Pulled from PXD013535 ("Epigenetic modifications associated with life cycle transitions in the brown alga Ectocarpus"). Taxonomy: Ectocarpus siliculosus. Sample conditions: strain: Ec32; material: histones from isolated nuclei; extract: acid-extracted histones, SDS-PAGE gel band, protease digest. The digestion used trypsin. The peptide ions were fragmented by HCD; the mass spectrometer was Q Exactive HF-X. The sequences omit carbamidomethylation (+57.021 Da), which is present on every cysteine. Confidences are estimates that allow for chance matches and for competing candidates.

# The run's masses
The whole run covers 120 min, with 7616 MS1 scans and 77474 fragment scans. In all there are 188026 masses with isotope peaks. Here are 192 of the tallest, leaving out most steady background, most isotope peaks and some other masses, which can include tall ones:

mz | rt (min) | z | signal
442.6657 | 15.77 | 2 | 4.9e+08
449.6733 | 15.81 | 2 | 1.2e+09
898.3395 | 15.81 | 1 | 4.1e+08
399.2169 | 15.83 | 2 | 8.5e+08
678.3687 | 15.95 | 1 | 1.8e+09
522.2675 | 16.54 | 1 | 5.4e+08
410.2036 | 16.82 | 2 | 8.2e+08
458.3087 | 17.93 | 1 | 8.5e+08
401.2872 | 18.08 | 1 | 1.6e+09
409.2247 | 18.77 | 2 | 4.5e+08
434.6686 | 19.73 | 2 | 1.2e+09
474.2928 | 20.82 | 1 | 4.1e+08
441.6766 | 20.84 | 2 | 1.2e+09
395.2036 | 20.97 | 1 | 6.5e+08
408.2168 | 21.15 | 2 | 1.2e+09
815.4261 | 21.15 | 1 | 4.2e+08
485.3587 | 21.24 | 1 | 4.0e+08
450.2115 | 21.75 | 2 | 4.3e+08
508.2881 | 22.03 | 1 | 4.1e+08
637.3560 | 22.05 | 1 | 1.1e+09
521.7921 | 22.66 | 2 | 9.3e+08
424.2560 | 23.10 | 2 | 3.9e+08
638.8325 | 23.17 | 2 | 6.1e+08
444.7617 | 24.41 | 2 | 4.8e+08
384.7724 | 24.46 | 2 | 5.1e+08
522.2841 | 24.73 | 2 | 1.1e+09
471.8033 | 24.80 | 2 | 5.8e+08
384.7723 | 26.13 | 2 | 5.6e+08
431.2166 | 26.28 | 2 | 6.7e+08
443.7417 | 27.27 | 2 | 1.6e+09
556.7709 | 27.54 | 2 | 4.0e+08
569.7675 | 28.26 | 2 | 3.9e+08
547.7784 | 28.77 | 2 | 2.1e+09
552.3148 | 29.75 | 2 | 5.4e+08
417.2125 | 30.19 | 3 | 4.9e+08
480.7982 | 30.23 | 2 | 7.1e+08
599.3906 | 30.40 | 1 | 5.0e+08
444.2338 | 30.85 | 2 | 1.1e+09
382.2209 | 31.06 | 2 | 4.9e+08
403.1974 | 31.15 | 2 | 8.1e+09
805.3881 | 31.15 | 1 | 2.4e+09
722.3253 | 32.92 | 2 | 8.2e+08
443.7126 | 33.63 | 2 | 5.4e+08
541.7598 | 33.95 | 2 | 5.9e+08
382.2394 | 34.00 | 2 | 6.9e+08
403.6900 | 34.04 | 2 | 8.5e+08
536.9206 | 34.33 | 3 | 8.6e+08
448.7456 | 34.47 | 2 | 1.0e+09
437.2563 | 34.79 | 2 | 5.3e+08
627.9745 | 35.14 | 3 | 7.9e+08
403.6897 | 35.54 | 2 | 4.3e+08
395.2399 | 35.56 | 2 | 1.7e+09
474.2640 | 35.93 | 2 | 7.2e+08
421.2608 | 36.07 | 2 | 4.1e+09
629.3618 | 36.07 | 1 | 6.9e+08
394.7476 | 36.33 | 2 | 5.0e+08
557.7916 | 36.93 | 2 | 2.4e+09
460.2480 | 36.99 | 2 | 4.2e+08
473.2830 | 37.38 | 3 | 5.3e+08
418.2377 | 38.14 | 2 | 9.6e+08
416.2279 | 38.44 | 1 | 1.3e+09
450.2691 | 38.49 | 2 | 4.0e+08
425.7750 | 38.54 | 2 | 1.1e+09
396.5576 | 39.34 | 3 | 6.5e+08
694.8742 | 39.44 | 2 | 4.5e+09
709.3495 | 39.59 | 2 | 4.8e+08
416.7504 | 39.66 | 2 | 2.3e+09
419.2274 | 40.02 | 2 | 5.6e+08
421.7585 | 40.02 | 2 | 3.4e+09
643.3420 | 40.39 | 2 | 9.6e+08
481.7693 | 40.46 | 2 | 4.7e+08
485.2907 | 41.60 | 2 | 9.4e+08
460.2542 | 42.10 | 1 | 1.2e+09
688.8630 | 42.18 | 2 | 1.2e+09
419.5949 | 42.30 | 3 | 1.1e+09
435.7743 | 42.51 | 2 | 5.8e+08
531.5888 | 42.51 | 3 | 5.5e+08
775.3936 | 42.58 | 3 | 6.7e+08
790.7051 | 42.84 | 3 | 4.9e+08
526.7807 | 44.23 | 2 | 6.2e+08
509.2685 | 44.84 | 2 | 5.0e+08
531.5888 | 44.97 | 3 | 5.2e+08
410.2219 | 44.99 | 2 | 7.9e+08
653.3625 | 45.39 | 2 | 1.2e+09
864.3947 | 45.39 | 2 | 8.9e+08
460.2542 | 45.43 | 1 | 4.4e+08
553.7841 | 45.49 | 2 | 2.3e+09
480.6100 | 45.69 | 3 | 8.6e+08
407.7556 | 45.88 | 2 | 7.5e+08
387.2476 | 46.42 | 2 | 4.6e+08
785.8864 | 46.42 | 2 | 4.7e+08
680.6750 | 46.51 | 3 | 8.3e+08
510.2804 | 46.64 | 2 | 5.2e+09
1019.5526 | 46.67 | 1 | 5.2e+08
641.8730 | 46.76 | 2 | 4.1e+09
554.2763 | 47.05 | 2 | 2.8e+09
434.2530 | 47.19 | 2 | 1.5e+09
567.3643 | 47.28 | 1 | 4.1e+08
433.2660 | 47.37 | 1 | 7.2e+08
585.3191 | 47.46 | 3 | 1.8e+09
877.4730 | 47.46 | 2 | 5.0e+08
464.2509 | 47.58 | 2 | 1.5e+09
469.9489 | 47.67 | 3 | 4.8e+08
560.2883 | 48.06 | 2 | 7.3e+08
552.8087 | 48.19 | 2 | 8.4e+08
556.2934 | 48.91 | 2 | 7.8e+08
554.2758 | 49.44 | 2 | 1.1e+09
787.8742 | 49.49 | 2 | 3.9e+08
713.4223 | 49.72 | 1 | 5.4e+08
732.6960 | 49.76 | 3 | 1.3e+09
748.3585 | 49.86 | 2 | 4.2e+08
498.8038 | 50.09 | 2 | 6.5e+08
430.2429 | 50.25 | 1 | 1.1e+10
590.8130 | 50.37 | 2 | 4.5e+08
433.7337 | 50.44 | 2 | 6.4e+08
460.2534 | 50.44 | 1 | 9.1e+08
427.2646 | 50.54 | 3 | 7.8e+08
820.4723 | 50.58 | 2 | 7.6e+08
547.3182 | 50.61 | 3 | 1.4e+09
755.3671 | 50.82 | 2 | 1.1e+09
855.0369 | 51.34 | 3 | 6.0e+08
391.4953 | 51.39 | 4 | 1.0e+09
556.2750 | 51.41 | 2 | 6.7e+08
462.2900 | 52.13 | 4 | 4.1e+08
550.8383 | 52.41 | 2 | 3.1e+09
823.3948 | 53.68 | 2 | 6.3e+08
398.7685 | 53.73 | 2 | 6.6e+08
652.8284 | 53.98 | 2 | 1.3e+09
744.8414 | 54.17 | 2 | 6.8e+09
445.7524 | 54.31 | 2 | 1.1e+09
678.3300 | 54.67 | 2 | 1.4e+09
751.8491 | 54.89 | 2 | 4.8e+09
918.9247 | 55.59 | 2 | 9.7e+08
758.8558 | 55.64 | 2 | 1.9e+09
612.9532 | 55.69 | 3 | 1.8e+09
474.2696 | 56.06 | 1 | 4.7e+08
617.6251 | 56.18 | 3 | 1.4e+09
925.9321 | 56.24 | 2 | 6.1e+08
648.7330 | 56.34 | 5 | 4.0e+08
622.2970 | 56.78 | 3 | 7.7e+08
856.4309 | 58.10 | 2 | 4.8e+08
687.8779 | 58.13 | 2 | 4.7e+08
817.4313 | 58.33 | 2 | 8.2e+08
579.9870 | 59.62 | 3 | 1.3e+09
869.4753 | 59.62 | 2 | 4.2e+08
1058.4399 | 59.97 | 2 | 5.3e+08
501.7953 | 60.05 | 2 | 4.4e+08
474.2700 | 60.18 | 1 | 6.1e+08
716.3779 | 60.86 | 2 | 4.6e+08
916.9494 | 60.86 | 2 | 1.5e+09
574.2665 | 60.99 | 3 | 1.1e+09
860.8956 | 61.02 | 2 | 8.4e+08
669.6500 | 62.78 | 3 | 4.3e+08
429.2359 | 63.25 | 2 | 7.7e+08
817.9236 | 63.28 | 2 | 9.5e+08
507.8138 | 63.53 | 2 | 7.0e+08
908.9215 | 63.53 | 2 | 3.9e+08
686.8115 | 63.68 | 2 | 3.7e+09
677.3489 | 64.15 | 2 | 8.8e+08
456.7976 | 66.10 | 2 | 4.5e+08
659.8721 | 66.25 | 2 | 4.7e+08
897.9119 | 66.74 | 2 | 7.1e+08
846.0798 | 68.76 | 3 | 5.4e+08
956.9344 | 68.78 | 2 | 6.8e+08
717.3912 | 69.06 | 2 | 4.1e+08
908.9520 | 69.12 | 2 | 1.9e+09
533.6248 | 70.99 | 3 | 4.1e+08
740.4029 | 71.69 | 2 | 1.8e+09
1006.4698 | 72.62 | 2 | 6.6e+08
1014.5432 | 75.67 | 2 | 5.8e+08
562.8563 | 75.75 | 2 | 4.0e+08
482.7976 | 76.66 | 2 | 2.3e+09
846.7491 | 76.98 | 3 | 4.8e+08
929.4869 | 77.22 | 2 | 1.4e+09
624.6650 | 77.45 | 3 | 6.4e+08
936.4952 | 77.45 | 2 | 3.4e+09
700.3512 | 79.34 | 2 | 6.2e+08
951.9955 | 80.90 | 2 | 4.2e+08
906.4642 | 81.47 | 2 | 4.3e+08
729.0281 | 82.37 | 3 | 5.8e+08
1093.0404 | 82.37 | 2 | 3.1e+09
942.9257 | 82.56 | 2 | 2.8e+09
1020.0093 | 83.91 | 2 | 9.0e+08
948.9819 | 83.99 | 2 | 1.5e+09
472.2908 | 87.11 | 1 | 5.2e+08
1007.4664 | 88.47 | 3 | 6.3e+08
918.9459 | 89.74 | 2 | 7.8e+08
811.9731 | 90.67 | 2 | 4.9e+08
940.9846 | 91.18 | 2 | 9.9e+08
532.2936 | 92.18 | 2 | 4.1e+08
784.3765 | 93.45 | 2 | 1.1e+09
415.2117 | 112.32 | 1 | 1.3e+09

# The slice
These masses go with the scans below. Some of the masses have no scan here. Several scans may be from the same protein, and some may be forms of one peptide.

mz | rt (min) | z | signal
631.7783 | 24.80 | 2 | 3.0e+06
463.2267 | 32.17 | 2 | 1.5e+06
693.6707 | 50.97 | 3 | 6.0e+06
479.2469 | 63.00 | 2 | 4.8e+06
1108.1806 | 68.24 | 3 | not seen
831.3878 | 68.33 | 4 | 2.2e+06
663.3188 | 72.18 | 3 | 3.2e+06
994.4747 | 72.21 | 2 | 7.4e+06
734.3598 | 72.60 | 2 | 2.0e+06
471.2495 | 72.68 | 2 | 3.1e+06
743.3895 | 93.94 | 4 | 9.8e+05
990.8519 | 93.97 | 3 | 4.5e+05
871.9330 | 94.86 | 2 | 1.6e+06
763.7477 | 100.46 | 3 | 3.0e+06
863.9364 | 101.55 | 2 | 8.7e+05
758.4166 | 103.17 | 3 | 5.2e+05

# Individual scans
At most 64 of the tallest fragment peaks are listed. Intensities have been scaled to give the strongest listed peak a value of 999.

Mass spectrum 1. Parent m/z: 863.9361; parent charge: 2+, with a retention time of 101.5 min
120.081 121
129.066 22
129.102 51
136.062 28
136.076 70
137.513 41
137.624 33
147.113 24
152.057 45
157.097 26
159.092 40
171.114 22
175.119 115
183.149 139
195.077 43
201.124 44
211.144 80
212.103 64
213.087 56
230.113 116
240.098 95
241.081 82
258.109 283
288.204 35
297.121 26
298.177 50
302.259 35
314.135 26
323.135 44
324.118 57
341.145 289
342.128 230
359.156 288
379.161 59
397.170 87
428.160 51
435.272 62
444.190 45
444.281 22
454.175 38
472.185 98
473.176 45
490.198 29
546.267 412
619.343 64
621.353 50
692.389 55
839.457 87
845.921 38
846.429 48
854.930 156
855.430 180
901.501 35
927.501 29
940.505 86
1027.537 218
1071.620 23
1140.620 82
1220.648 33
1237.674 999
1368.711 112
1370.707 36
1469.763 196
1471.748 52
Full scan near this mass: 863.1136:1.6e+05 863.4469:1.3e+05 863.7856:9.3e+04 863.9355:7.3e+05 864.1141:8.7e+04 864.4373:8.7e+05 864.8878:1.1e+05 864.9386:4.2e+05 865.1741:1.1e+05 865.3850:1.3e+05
Peak annotations: 120.081 (immonium F) | 159.092 (immonium W) | 175.119 (y1) | 183.149 (int(PL-CO)) | 201.124 (int(LS)) | 211.144 (int(PL)) | 230.113 (a2) | 240.098 (b2-H2O) | 241.081 (b2-NH3) | 258.109 (b2) | 288.204 (y2) | 298.177 (int(PLS)) | 341.145 (b3-H2O) | 342.128 (b3-NH3) | 359.156 (b3) | 435.272 (y3) | 472.185 (b4-H2O) | 473.176 (b4-NH3) | 490.198 (b4) | 619.343 (y10²⁺) | 621.353 (y4) | 692.389 (y5) | 839.457 (y6) | 854.930 (prec-H2O²⁺) | 855.430 (prec-NH3²⁺) | 940.505 (y7) | 1027.537 (y8) | 1140.620 (y9) | 1220.648 (y10-NH3) | 1237.674 (y10) | 1368.711 (y11) | 1469.763 (y12)
Top hit: QETMPLSTFAWFLR [near certain, 99%]

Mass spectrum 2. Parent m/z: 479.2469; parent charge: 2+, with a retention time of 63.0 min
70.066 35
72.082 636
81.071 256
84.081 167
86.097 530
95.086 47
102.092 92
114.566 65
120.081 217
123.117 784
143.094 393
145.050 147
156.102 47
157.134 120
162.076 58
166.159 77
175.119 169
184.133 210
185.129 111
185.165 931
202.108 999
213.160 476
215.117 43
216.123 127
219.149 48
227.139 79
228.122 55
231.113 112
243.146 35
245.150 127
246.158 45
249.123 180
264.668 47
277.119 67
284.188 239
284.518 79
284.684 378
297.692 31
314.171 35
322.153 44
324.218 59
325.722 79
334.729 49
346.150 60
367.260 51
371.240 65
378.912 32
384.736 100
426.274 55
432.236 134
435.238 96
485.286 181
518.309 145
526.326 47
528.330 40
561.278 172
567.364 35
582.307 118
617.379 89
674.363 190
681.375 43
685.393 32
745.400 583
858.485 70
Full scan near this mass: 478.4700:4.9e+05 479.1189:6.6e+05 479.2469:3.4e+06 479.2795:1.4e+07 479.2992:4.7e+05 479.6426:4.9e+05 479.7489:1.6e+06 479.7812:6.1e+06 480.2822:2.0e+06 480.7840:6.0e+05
Peak annotations: 72.082 (immonium V) | 86.097 (immonium L/I) | 120.081 (immonium F) | 175.119 (y1) | 249.123 (a2) | 277.119 (b2) | 322.153 (y2) | 371.240 (y3-CH4SO) | 435.238 (y3) | 518.309 (y4-CH4SO) | 582.307 (y4) | 617.379 (y5-CH4SO) | 681.375 (y5)
Top hit: EFVFLM[+15.9949]R [near certain, 98%]
Probable second peptide in the scan: VLALEWAR/2 at m/z 479.28, with 213.160 (b2) | 246.158 (y2) | 432.236 (y3) | 526.326 (b5) | 561.278 (y4) | 674.363 (y5) | 745.400 (y6) | 858.485 (y7)

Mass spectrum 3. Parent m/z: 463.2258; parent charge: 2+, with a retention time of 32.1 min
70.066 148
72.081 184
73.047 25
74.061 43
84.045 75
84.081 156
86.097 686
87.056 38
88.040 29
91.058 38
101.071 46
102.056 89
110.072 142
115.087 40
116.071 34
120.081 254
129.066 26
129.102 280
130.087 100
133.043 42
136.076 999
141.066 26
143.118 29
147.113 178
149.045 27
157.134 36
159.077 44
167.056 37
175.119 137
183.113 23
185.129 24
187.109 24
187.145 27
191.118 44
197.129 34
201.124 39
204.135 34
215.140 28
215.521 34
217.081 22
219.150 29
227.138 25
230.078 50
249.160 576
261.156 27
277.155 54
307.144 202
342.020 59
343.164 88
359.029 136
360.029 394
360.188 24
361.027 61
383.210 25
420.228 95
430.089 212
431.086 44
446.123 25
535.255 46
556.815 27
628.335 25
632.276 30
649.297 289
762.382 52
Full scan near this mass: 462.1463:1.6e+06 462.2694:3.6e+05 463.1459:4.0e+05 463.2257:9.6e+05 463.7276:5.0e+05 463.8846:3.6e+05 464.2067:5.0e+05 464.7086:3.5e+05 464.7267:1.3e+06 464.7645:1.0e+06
Peak annotations: 84.081 (immonium K-NH3) | 86.097 (immonium L/I) | 87.056 (immonium N) | 88.040 (immonium D) | 129.102 (y1-H2O) | 130.087 (y1-NH3) | 133.043 (immonium C(cam)) | 136.076 (immonium Y) | 147.113 (y1) | 230.078 (int(ND)) | 249.160 (a2) | 277.155 (b2) | 307.144 (y2) | 343.164 (int(IND)) | 420.228 (y3) | 535.255 (y4) | 632.276 (y5-NH3) | 649.297 (y5) | 762.382 (y6)
Top hit: YINDLCK [near certain, 99%]

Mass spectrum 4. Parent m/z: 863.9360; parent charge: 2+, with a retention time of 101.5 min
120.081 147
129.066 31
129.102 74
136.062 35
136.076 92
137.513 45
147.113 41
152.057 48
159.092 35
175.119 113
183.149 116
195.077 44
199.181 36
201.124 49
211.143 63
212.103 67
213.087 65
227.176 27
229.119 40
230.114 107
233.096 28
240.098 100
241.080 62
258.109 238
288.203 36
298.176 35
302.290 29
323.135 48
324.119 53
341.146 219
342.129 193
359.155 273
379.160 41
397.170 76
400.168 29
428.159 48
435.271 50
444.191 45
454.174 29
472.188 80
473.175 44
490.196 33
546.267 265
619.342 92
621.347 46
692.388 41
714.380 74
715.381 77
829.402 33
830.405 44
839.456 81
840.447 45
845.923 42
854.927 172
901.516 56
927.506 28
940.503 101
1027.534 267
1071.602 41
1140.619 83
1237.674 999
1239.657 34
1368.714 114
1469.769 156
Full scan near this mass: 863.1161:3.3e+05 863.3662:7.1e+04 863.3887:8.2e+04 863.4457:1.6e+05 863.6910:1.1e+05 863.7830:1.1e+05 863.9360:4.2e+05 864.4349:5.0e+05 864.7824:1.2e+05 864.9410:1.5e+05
The same precursor as scan 1 and at about the same time. Shared peaks include scan 1's y6, y7, y8, y9, y10, y10²⁺, y11 and y12.
Peak annotations: 120.081 (immonium F) | 159.092 (immonium W) | 175.119 (y1) | 183.149 (int(PL-CO)) | 201.124 (int(LS)) | 211.143 (int(PL)) | 230.114 (a2) | 233.096 (int(TM)) | 240.098 (b2-H2O) | 241.080 (b2-NH3) | 258.109 (b2) | 288.203 (y2) | 298.176 (int(PLS)) | 341.146 (b3-H2O) | 342.129 (b3-NH3) | 359.155 (b3) | 435.271 (y3) | 472.188 (b4-H2O) | 473.175 (b4-NH3) | 490.196 (b4) | 619.342 (y10²⁺) | 621.347 (y4) | 692.388 (y5) | 839.456 (y6) | 854.927 (prec-H2O²⁺) | 940.503 (y7) | 1027.534 (y8) | 1140.619 (y9) | 1237.674 (y10) | 1368.714 (y11) | 1469.769 (y12)
Top hit: QETMPLSTFAWFLR [near certain, 99%]

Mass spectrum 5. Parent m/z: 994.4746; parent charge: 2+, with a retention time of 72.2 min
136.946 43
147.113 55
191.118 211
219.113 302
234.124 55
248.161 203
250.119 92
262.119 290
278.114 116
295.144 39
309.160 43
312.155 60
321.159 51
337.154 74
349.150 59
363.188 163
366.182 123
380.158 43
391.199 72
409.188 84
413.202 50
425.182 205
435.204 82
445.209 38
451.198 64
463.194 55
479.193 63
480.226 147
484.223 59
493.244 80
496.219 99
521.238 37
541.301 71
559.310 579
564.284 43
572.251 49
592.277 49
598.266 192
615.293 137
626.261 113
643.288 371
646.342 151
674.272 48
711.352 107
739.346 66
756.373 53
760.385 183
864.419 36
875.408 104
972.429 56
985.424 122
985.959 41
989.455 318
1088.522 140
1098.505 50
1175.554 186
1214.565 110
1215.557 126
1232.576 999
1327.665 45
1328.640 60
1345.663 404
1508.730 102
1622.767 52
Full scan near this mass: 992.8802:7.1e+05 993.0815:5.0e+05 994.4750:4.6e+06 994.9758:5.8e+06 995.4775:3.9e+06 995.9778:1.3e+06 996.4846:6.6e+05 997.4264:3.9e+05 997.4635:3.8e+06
Peak annotations: 147.113 (y1) | 191.118 (a2) | 219.113 (b2) | 234.124 (int(FN-CO)) | 248.161 (y2) | 250.119 (int(NY-CO)) | 262.119 (int(FN)) | 278.114 (int(NY)) | 295.144 (int(FF)) | 312.155 (int(PVD)) | 363.188 (y3) | 366.182 (b3) | 391.199 (int(NYI)) | 409.188 (int(FFN)) | 413.202 (int(PVDT)) | 425.182 (int(FNY)) | 463.194 (b4-NH3) | 480.226 (b4) | 541.301 (y5-H2O) | 559.310 (y5) | 572.251 (int(FFNY)) | 615.293 (a5) | 626.261 (b5-NH3) | 643.288 (b5) | 646.342 (y6) | 739.346 (b6-NH3) | 756.373 (b6) | 760.385 (y7) | 875.408 (y8) | 972.429 (y9-NH3) | 985.959 (prec-NH3²⁺) | 989.455 (y9) | 1088.522 (y10) | 1175.554 (y11) | 1214.565 (y12-H2O) | 1215.557 (y12-NH3) | 1232.576 (y12) | 1328.640 (y13-NH3) | 1345.663 (y13) | 1508.730 (y14) | 1622.767 (y15)
Top hit: AFFNYIGSVNDNSPVDTK [near certain, 99%]

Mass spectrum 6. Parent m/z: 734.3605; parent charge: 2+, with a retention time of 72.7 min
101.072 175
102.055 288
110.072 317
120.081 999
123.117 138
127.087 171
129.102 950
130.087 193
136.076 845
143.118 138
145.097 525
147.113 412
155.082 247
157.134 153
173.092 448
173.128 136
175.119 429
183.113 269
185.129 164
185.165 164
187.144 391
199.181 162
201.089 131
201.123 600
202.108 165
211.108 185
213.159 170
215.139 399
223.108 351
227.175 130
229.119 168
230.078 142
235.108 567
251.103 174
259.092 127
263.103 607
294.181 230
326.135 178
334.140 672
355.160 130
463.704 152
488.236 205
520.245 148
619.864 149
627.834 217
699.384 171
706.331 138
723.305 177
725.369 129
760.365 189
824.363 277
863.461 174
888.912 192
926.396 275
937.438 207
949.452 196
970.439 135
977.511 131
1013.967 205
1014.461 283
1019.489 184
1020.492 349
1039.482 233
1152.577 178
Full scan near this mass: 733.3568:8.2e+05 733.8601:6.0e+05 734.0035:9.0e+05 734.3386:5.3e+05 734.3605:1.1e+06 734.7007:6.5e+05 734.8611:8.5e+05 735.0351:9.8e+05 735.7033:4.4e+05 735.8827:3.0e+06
Peak annotations: 101.072 (immonium Q) | 102.055 (a1) | 120.081 (immonium F) | 129.102 (y1-H2O) | 130.087 (y1-NH3) | 147.113 (y1) | 201.123 (a2) | 211.108 (b2-H2O) | 229.119 (b2) | 230.078 (int(GDG)) | 294.181 (y2) | 326.135 (b3-H2O) | 863.461 (y8) | 977.511 (y9)
Top hit: EVDFNGDGVLQFK [very likely, 85%]; alternatively anything else [long shot, 15%]

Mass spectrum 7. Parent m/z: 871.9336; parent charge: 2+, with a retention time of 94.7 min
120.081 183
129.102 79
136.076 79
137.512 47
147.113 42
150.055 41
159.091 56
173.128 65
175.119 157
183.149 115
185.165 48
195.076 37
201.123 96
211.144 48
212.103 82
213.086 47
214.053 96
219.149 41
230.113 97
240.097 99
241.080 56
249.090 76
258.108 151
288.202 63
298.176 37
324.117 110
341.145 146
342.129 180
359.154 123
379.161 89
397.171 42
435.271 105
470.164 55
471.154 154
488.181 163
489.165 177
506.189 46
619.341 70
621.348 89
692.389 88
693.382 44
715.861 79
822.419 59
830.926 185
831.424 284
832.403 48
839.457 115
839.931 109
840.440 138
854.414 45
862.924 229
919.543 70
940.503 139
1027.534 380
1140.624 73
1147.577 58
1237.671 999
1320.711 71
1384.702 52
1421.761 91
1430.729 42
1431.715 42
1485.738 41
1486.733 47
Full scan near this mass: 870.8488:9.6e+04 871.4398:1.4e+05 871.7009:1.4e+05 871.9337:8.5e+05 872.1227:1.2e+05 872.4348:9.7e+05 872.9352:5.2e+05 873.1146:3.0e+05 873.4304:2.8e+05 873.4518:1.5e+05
Relative to scan 1, the neutral mass is about 15.99 Da heavier. The peaks in common include that scan's y4, y5, y6, y7, y8, y9, y10 and y10²⁺. Shifted by that mass: scan 1's b4 to 506.189, y11 to 1384.702, y12 to 1485.738.
Peak annotations: 120.081 (immonium F) | 159.091 (immonium W) | 173.128 (int(LS-CO)) | 175.119 (y1) | 183.149 (int(PL-CO)) | 201.123 (int(LS)) | 211.144 (int(PL)) | 230.113 (a2) | 240.097 (b2-H2O) | 241.080 (b2-NH3) | 249.090 (int(TM[+15.9949])) | 258.108 (b2) | 288.202 (y2) | 298.176 (int(PLS)) | 341.145 (b3-H2O) | 342.129 (b3-NH3) | 359.154 (b3) | 435.271 (y3) | 488.181 (b4-H2O) | 489.165 (b4-NH3) | 506.189 (b4) | 619.341 (y10²⁺) | 621.348 (y4) | 692.389 (y5) | 822.419 (y6-NH3) | 839.457 (y6) | 839.931 (prec-CH4SO²⁺) | 840.440 (prec-CH4SO²⁺ M+1) | 862.924 (prec-H2O²⁺) | 940.503 (y7) | 1027.534 (y8) | 1140.624 (y9) | 1237.671 (y10) | 1320.711 (y11-CH4SO) | 1384.702 (y11) | 1421.761 (y12-CH4SO) | 1485.738 (y12) | 1486.733 (y12 M+1)
Top hit: QETM[+15.9949]PLSTFAWFLR [near certain, 99%]

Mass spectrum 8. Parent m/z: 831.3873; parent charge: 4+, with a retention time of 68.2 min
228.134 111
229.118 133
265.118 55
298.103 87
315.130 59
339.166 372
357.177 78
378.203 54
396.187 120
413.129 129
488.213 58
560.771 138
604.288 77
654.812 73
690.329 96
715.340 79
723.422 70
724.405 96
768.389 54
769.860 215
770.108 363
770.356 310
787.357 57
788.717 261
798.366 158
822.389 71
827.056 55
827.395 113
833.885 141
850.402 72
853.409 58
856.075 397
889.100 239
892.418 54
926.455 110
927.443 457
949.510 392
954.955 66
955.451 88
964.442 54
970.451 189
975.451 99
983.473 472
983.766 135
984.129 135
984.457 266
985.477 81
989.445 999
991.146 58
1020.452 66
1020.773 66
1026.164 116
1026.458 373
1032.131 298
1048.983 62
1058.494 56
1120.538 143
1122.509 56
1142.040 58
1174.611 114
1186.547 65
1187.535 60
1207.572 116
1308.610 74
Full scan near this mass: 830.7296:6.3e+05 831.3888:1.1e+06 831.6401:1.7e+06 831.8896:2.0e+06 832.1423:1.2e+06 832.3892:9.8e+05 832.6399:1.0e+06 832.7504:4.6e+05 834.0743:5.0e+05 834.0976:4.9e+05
Peak annotations: 228.134 (int(VQ)) | 229.118 (b2) | 315.130 (int(QGE)) | 339.166 (b3-H2O) | 357.177 (b3) | 396.187 (b4-H2O) | 560.771 (y10²⁺) | 604.288 (y11²⁺) | 654.812 (y12²⁺) | 690.329 (y13²⁺) | 724.405 (y6) | 788.717 (y22³⁺) | 798.366 (y15²⁺) | 822.389 (y7-NH3) | 827.056 (y23³⁺) | 827.395 (y23³⁺ M+1) | 833.885 (y16²⁺) | 856.075 (y24³⁺) | 889.100 (y25³⁺) | 926.455 (y8) | 927.443 (y26³⁺) | 954.955 (y18²⁺) | 955.451 (y18²⁺ M+1) | 970.451 (y27³⁺) | 983.473 (y9) | 989.445 (y28³⁺) | 1032.131 (y29³⁺) | 1058.494 (b20²⁺) | 1120.538 (y10) | 1207.572 (y11) | 1308.610 (y12)
Top hit: EVQGEDVSDERVAELASEATSHGSDSVLSYR [near certain, 99%]

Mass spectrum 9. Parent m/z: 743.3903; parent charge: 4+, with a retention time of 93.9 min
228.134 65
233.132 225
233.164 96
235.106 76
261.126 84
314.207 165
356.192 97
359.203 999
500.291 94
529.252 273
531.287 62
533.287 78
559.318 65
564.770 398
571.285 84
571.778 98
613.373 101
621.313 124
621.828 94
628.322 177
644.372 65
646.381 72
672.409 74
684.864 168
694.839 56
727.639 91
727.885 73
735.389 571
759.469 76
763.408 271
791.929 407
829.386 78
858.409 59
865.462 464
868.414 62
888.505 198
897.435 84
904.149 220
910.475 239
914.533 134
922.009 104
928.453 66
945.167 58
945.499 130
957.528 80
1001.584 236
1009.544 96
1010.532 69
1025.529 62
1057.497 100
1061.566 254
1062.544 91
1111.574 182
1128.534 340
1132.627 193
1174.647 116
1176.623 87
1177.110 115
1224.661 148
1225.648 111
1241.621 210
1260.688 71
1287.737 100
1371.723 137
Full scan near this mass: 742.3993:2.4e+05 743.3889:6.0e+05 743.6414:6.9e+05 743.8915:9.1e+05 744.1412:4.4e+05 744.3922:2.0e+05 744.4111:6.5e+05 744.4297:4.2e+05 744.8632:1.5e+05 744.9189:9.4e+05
Peak annotations: 233.132 (a2) | 261.126 (b2) | 359.203 (y3) | 529.252 (b9²⁺) | 564.770 (b10²⁺) | 571.285 (y5) | 571.778 (y10²⁺) | 621.313 (b11²⁺) | 628.322 (y11²⁺) | 684.864 (y12²⁺) | 735.389 (y13²⁺) | 791.929 (y14²⁺) | 829.386 (b7) | 865.462 (y15²⁺) | 904.149 (y24³⁺) | 922.009 (y16²⁺) | 928.453 (b8) | 957.528 (y17²⁺) | 1057.497 (b9) | 1128.534 (b10) | 1241.621 (b11)
Top hit: M[+15.9949]LGERPEVEALFLTLLQASREPDPSR [near certain, 99%]

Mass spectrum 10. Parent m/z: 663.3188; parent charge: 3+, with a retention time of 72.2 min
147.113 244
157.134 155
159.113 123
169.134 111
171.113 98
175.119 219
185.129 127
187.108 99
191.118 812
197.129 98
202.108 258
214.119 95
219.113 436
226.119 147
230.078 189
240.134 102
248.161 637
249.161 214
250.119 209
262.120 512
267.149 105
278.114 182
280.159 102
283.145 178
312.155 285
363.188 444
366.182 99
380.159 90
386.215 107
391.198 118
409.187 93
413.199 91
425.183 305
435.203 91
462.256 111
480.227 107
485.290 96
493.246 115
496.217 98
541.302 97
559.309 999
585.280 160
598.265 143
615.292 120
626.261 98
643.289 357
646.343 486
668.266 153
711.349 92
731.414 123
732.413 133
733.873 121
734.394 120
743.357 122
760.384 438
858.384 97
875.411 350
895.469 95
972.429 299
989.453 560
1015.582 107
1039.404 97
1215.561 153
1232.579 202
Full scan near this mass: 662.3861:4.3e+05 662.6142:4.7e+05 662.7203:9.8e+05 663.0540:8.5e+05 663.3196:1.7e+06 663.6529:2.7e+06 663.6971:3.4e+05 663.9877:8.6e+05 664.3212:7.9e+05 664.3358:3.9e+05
The same neutral mass as scan 5, at another charge and at about the same time. The peaks in common include scan 5's y2, y3, y5, y6, y7, y8, y9 and y12.
Peak annotations: 147.113 (y1) | 159.113 (int(SV-CO)) | 169.134 (int(PV-CO)) | 171.113 (int(IG)) | 187.108 (int(SV)) | 191.118 (a2) | 197.129 (int(PV)) | 214.119 (int(VN)) | 219.113 (b2) | 230.078 (int(ND)) | 248.161 (y2) | 250.119 (int(NY-CO)) | 262.120 (int(FN)) | 278.114 (int(NY)) | 280.159 (y5²⁺) | 312.155 (int(PVD)) | 363.188 (y3) | 366.182 (b3) | 391.198 (int(NYI)) | 409.187 (int(FFN)) | 425.183 (int(FNY)) | 462.256 (y4) | 480.227 (b4) | 541.302 (y5-H2O) | 559.309 (y5) | 615.292 (a5) | 626.261 (b5-NH3) | 643.289 (b5) | 646.343 (y6) | 743.357 (y7-NH3) | 760.384 (y7) | 858.384 (y8-NH3) | 875.411 (y8) | 972.429 (y9-NH3) | 989.453 (y9) | 1215.561 (y12-NH3) | 1232.579 (y12)
Top hit: AFFNYIGSVNDNSPVDTK [near certain, 99%]

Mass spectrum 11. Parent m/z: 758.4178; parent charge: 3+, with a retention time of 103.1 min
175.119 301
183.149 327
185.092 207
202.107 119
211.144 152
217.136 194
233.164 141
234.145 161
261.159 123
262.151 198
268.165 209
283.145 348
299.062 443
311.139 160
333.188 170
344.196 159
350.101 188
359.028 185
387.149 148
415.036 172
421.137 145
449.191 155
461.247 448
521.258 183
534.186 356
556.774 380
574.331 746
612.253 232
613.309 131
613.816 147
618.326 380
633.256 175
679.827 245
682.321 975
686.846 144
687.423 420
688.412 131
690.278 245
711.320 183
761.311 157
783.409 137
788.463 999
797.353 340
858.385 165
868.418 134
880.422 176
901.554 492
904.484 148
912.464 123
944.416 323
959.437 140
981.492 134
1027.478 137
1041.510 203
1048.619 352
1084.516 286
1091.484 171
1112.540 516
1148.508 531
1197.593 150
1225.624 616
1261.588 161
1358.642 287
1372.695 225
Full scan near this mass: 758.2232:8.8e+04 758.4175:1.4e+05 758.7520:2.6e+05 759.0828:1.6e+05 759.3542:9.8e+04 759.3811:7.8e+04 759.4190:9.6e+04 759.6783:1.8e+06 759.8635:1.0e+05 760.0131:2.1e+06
Peak annotations: 175.119 (y1) | 217.136 (a2) | 233.164 (int(LF-CO)) | 261.159 (int(LF)) | 262.151 (y2) | 333.188 (y3) | 461.247 (y4) | 521.258 (b9²⁺) | 556.774 (b10²⁺) | 574.331 (y5) | 686.846 (b12²⁺) | 788.463 (y7) | 901.554 (y8) | 912.464 (b8) | 1041.510 (b9) | 1048.619 (y9) | 1112.540 (b10) | 1225.624 (b11) | 1372.695 (b12)
Top hit: MLGERPEVEALFLTLLQASR [near certain, 98%]

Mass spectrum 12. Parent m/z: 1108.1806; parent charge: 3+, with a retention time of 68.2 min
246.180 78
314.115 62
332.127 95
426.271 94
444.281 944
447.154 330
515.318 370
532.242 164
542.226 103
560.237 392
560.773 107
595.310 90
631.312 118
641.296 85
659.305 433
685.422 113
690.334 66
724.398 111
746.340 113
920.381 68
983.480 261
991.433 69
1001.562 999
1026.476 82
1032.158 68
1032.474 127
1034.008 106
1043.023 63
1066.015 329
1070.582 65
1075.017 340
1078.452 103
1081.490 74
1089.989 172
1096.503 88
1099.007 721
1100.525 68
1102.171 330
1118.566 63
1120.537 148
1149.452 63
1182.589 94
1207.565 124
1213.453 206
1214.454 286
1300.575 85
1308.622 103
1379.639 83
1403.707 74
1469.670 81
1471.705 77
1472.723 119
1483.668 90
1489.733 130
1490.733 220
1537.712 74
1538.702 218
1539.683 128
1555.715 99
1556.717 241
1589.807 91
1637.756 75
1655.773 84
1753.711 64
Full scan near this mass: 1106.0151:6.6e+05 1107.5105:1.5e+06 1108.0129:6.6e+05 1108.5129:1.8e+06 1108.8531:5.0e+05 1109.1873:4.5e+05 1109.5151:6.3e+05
Same neutral mass as scan 8, in a different charge state and at about the same time. Recurring here: that scan's y6, y9, y10, y10²⁺, y11, y12 and y13²⁺.
Peak annotations: 560.773 (y10²⁺) | 690.334 (y13²⁺) | 724.398 (y6) | 746.340 (y14-NH3²⁺) | 983.480 (y9) | 1102.171 (prec-H2O³⁺) | 1120.537 (y10) | 1182.589 (y22²⁺) | 1207.565 (y11) | 1308.622 (y12) | 1379.639 (y13) | 1483.668 (y28²⁺) | 1538.702 (y29-H2O²⁺)
Top hit: EVQGEDVSDERVAELASEATSHGSDSVLSYR [very likely, 90%]

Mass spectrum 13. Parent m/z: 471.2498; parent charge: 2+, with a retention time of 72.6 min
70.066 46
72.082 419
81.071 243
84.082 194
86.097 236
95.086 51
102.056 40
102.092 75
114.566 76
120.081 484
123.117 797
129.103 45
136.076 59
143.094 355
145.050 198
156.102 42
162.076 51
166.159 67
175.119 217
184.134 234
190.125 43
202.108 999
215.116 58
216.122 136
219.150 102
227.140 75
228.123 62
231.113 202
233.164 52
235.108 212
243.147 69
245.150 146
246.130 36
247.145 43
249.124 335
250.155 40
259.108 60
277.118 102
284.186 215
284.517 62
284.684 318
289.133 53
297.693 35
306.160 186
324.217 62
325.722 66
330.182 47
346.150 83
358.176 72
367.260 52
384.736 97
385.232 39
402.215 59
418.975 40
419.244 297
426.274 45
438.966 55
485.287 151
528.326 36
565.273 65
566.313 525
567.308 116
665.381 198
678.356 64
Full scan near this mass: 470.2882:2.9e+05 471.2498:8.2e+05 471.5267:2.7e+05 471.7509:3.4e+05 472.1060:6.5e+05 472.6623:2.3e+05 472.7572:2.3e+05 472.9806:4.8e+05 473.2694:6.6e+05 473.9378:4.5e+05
Relative to scan 2, the neutral mass is about 15.99 Da lighter. The peaks in common include that scan's b2 and y1. Shifted by that mass: that scan's y2 to 306.160, y3 to 419.244, y4 to 566.313, y5 to 665.381.
Peak annotations: 72.082 (immonium V) | 86.097 (immonium L/I) | 102.056 (a1) | 120.081 (immonium F) | 175.119 (y1) | 249.124 (a2) | 259.108 (b2-H2O) | 277.118 (b2) | 289.133 (y2-NH3) | 306.160 (y2) | 358.176 (b3-H2O) | 402.215 (y3-NH3) | 419.244 (y3) | 566.313 (y4) | 665.381 (y5)
Top hit: EFVFLMR [near certain, 99%]

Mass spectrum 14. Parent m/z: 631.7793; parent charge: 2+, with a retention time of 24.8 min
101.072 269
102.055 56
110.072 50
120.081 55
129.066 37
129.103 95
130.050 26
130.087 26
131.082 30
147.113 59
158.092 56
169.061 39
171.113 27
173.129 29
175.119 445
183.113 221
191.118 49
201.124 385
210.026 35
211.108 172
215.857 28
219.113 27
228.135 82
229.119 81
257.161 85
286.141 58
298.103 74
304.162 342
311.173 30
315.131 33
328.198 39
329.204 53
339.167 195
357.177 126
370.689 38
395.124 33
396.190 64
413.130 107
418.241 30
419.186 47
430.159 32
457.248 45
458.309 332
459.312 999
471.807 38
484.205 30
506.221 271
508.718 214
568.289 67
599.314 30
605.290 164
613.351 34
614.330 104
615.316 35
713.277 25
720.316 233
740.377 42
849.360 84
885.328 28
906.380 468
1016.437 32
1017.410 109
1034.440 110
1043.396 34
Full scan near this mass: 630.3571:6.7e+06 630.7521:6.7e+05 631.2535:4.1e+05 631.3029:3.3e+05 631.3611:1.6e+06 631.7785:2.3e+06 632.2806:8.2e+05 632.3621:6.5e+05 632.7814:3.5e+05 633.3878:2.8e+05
Peak annotations: 101.072 (immonium Q) | 102.055 (a1) | 158.092 (y1-NH3) | 175.119 (y1) | 201.124 (a2) | 211.108 (b2-H2O) | 228.135 (int(VQ)) | 229.119 (b2) | 304.162 (y2) | 315.131 (int(QGE)) | 339.167 (b3-H2O) | 357.177 (b3) | 396.190 (b4-H2O) | 419.186 (y3) | 430.159 (int(QGED)) | 506.221 (y4) | 508.718 (y9-H2O²⁺) | 605.290 (y5) | 720.316 (y6) | 849.360 (y7) | 906.380 (y8) | 1016.437 (y9-H2O) | 1017.410 (y9-NH3) | 1034.440 (y9)
Top hit: EVQGEDVSDER [near certain, 99%]

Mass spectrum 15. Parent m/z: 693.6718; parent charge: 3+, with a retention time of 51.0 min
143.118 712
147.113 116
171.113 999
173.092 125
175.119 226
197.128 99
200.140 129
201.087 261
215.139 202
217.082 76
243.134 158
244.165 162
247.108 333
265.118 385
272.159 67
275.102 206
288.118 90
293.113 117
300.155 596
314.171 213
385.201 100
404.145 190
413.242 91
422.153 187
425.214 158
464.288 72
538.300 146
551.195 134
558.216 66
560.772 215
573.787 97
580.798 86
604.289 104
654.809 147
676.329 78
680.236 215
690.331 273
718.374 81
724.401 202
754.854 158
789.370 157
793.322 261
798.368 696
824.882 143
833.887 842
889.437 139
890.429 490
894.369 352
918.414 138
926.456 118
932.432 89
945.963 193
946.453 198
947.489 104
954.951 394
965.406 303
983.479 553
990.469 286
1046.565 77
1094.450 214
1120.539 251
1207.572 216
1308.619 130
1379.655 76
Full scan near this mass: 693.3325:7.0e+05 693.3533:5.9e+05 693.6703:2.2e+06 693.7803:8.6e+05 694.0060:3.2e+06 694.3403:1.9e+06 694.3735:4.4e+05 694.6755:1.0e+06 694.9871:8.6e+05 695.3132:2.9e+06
Compared with scan 12, the neutral mass is about 1243.53 Da lighter. The peaks in common include scan 12's y6, y9, y10, y10²⁺, y11, y12, y13 and y13²⁺.
Peak annotations: 143.118 (a2) | 171.113 (b2) | 173.092 (int(AT)) | 175.119 (y1) | 201.087 (int(AE)) | 215.139 (int(EL-CO)) | 217.082 (int(SE)) | 243.134 (int(EL)) | 272.159 (a3) | 288.118 (int(ASE)) | 300.155 (b3) | 314.171 (int(AEL)) | 413.242 (b4) | 425.214 (y3) | 538.300 (y4) | 560.772 (y10²⁺) | 604.289 (y11²⁺) | 654.809 (y12²⁺) | 690.331 (y13²⁺) | 724.401 (y6) | 754.854 (y14²⁺) | 789.370 (y15-H2O²⁺) | 798.368 (y15²⁺) | 824.882 (y16-H2O²⁺) | 833.887 (y16²⁺) | 890.429 (y17²⁺) | 926.456 (y8) | 954.951 (y18²⁺) | 983.479 (y9) | 990.469 (y19²⁺) | 1120.539 (y10) | 1207.572 (y11) | 1308.619 (y12) | 1379.655 (y13)
Top hit: VAELASEATSHGSDSVLSYR [near certain, 99%]

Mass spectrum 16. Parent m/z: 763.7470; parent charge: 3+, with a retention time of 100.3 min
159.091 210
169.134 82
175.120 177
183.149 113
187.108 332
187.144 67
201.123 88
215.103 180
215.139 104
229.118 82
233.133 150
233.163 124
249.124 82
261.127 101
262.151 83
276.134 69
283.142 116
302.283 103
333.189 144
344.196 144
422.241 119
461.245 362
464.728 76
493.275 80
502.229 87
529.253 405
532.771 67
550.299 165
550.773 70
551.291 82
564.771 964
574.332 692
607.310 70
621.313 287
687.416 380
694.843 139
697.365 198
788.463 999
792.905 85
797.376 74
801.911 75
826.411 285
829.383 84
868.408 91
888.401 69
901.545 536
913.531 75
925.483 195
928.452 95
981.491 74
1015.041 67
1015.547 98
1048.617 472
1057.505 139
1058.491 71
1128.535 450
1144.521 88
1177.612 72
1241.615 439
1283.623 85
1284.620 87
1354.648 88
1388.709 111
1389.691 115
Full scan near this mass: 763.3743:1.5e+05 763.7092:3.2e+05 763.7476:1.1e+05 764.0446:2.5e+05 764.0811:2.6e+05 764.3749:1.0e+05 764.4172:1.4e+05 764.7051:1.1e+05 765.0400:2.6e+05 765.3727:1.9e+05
Relative to scan 11, the neutral mass is about 15.99 Da heavier. Shared peaks include scan 11's y1, y2, y3, y4, y5, y7, y8 and y9. Moved by the same mass, divided by the ion's charge: scan 11's b8 to 928.452, b9 to 1057.505, b9²⁺ to 529.253, b10 to 1128.535, b10²⁺ to 564.771.
Peak annotations: 175.120 (y1) | 187.144 (int(LT-CO)) | 201.123 (int(EV-CO)) | 215.139 (int(LT)) | 229.118 (int(EV)) | 233.133 (a2) | 261.127 (b2) | 262.151 (y2) | 333.189 (y3) | 461.245 (y4) | 464.728 (b8²⁺) | 529.253 (b9²⁺) | 564.771 (b10²⁺) | 574.332 (y5) | 621.313 (b11²⁺) | 687.416 (y6) | 694.843 (b12²⁺) | 788.463 (y7) | 792.905 (b14-H2O²⁺) | 801.911 (b14²⁺) | 829.383 (b7) | 901.545 (y8) | 928.452 (b8) | 1048.617 (y9) | 1057.505 (b9) | 1128.535 (b10) | 1241.615 (b11)
Top hit: M[+15.9949]LGERPEVEALFLTLLQASR [near certain, 99%]
Probable second peptide in the scan: DVFTGIGSEVTEQVEFGAFQK/3 at m/z 763.37, with 215.103 (b2) | 422.241 (y3) | 493.275 (y4) | 550.299 (y5) | 697.365 (y6) | 826.411 (y7) | 925.483 (y8) | 1283.623 (y11)

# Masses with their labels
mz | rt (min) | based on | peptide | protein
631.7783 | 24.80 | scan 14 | EVQGEDVSDER | Phosphoinositide phospholipase C (D8LB03)
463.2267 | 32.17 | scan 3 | YINDLCK | Phosphoinositide phospholipase C (D8LB03)
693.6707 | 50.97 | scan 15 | VAELASEATSHGSDSVLSYR | Phosphoinositide phospholipase C (D8LB03)
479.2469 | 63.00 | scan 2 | EFVFLM[+15.9949]R | Phosphoinositide phospholipase C (D8LB03)
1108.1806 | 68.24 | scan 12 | EVQGEDVSDERVAELASEATSHGSDSVLSYR | Phosphoinositide phospholipase C (D8LB03)
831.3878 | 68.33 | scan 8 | EVQGEDVSDERVAELASEATSHGSDSVLSYR | Phosphoinositide phospholipase C (D8LB03)
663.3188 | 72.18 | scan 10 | AFFNYIGSVNDNSPVDTK | Phosphoinositide phospholipase C (D8LB03)
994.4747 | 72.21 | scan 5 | AFFNYIGSVNDNSPVDTK | Phosphoinositide phospholipase C (D8LB03)
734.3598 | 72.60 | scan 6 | EVDFNGDGVLQFK | Phosphoinositide phospholipase C (D8LB03)
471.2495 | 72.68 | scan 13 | EFVFLMR | Phosphoinositide phospholipase C (D8LB03)
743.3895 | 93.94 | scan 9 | M[+15.9949]LGERPEVEALFLTLLQASREPDPSR | Phosphoinositide phospholipase C (D8LB03)
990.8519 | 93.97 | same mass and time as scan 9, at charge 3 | M[+15.9949]LGERPEVEALFLTLLQASREPDPSR | Phosphoinositide phospholipase C (D8LB03)
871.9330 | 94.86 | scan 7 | QETM[+15.9949]PLSTFAWFLR | Phosphoinositide phospholipase C (D8LB03)
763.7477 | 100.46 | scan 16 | M[+15.9949]LGERPEVEALFLTLLQASR | Phosphoinositide phospholipase C (D8LB03)
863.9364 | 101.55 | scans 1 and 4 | QETMPLSTFAWFLR | Phosphoinositide phospholipase C (D8LB03)
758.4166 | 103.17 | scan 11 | MLGERPEVEALFLTLLQASR | Phosphoinositide phospholipase C (D8LB03)

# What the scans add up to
- Scans 1, 2, 3, 4, 5, 6, 7, 8, 9, 10, 11, 12, 13, 14, 15 and 16: 10 peptides of Phosphoinositide phospholipase C (Esi_0000_0131, D8LB03). These scans cover residues 181-226, 251-313 and 353-359 of its 664 residues.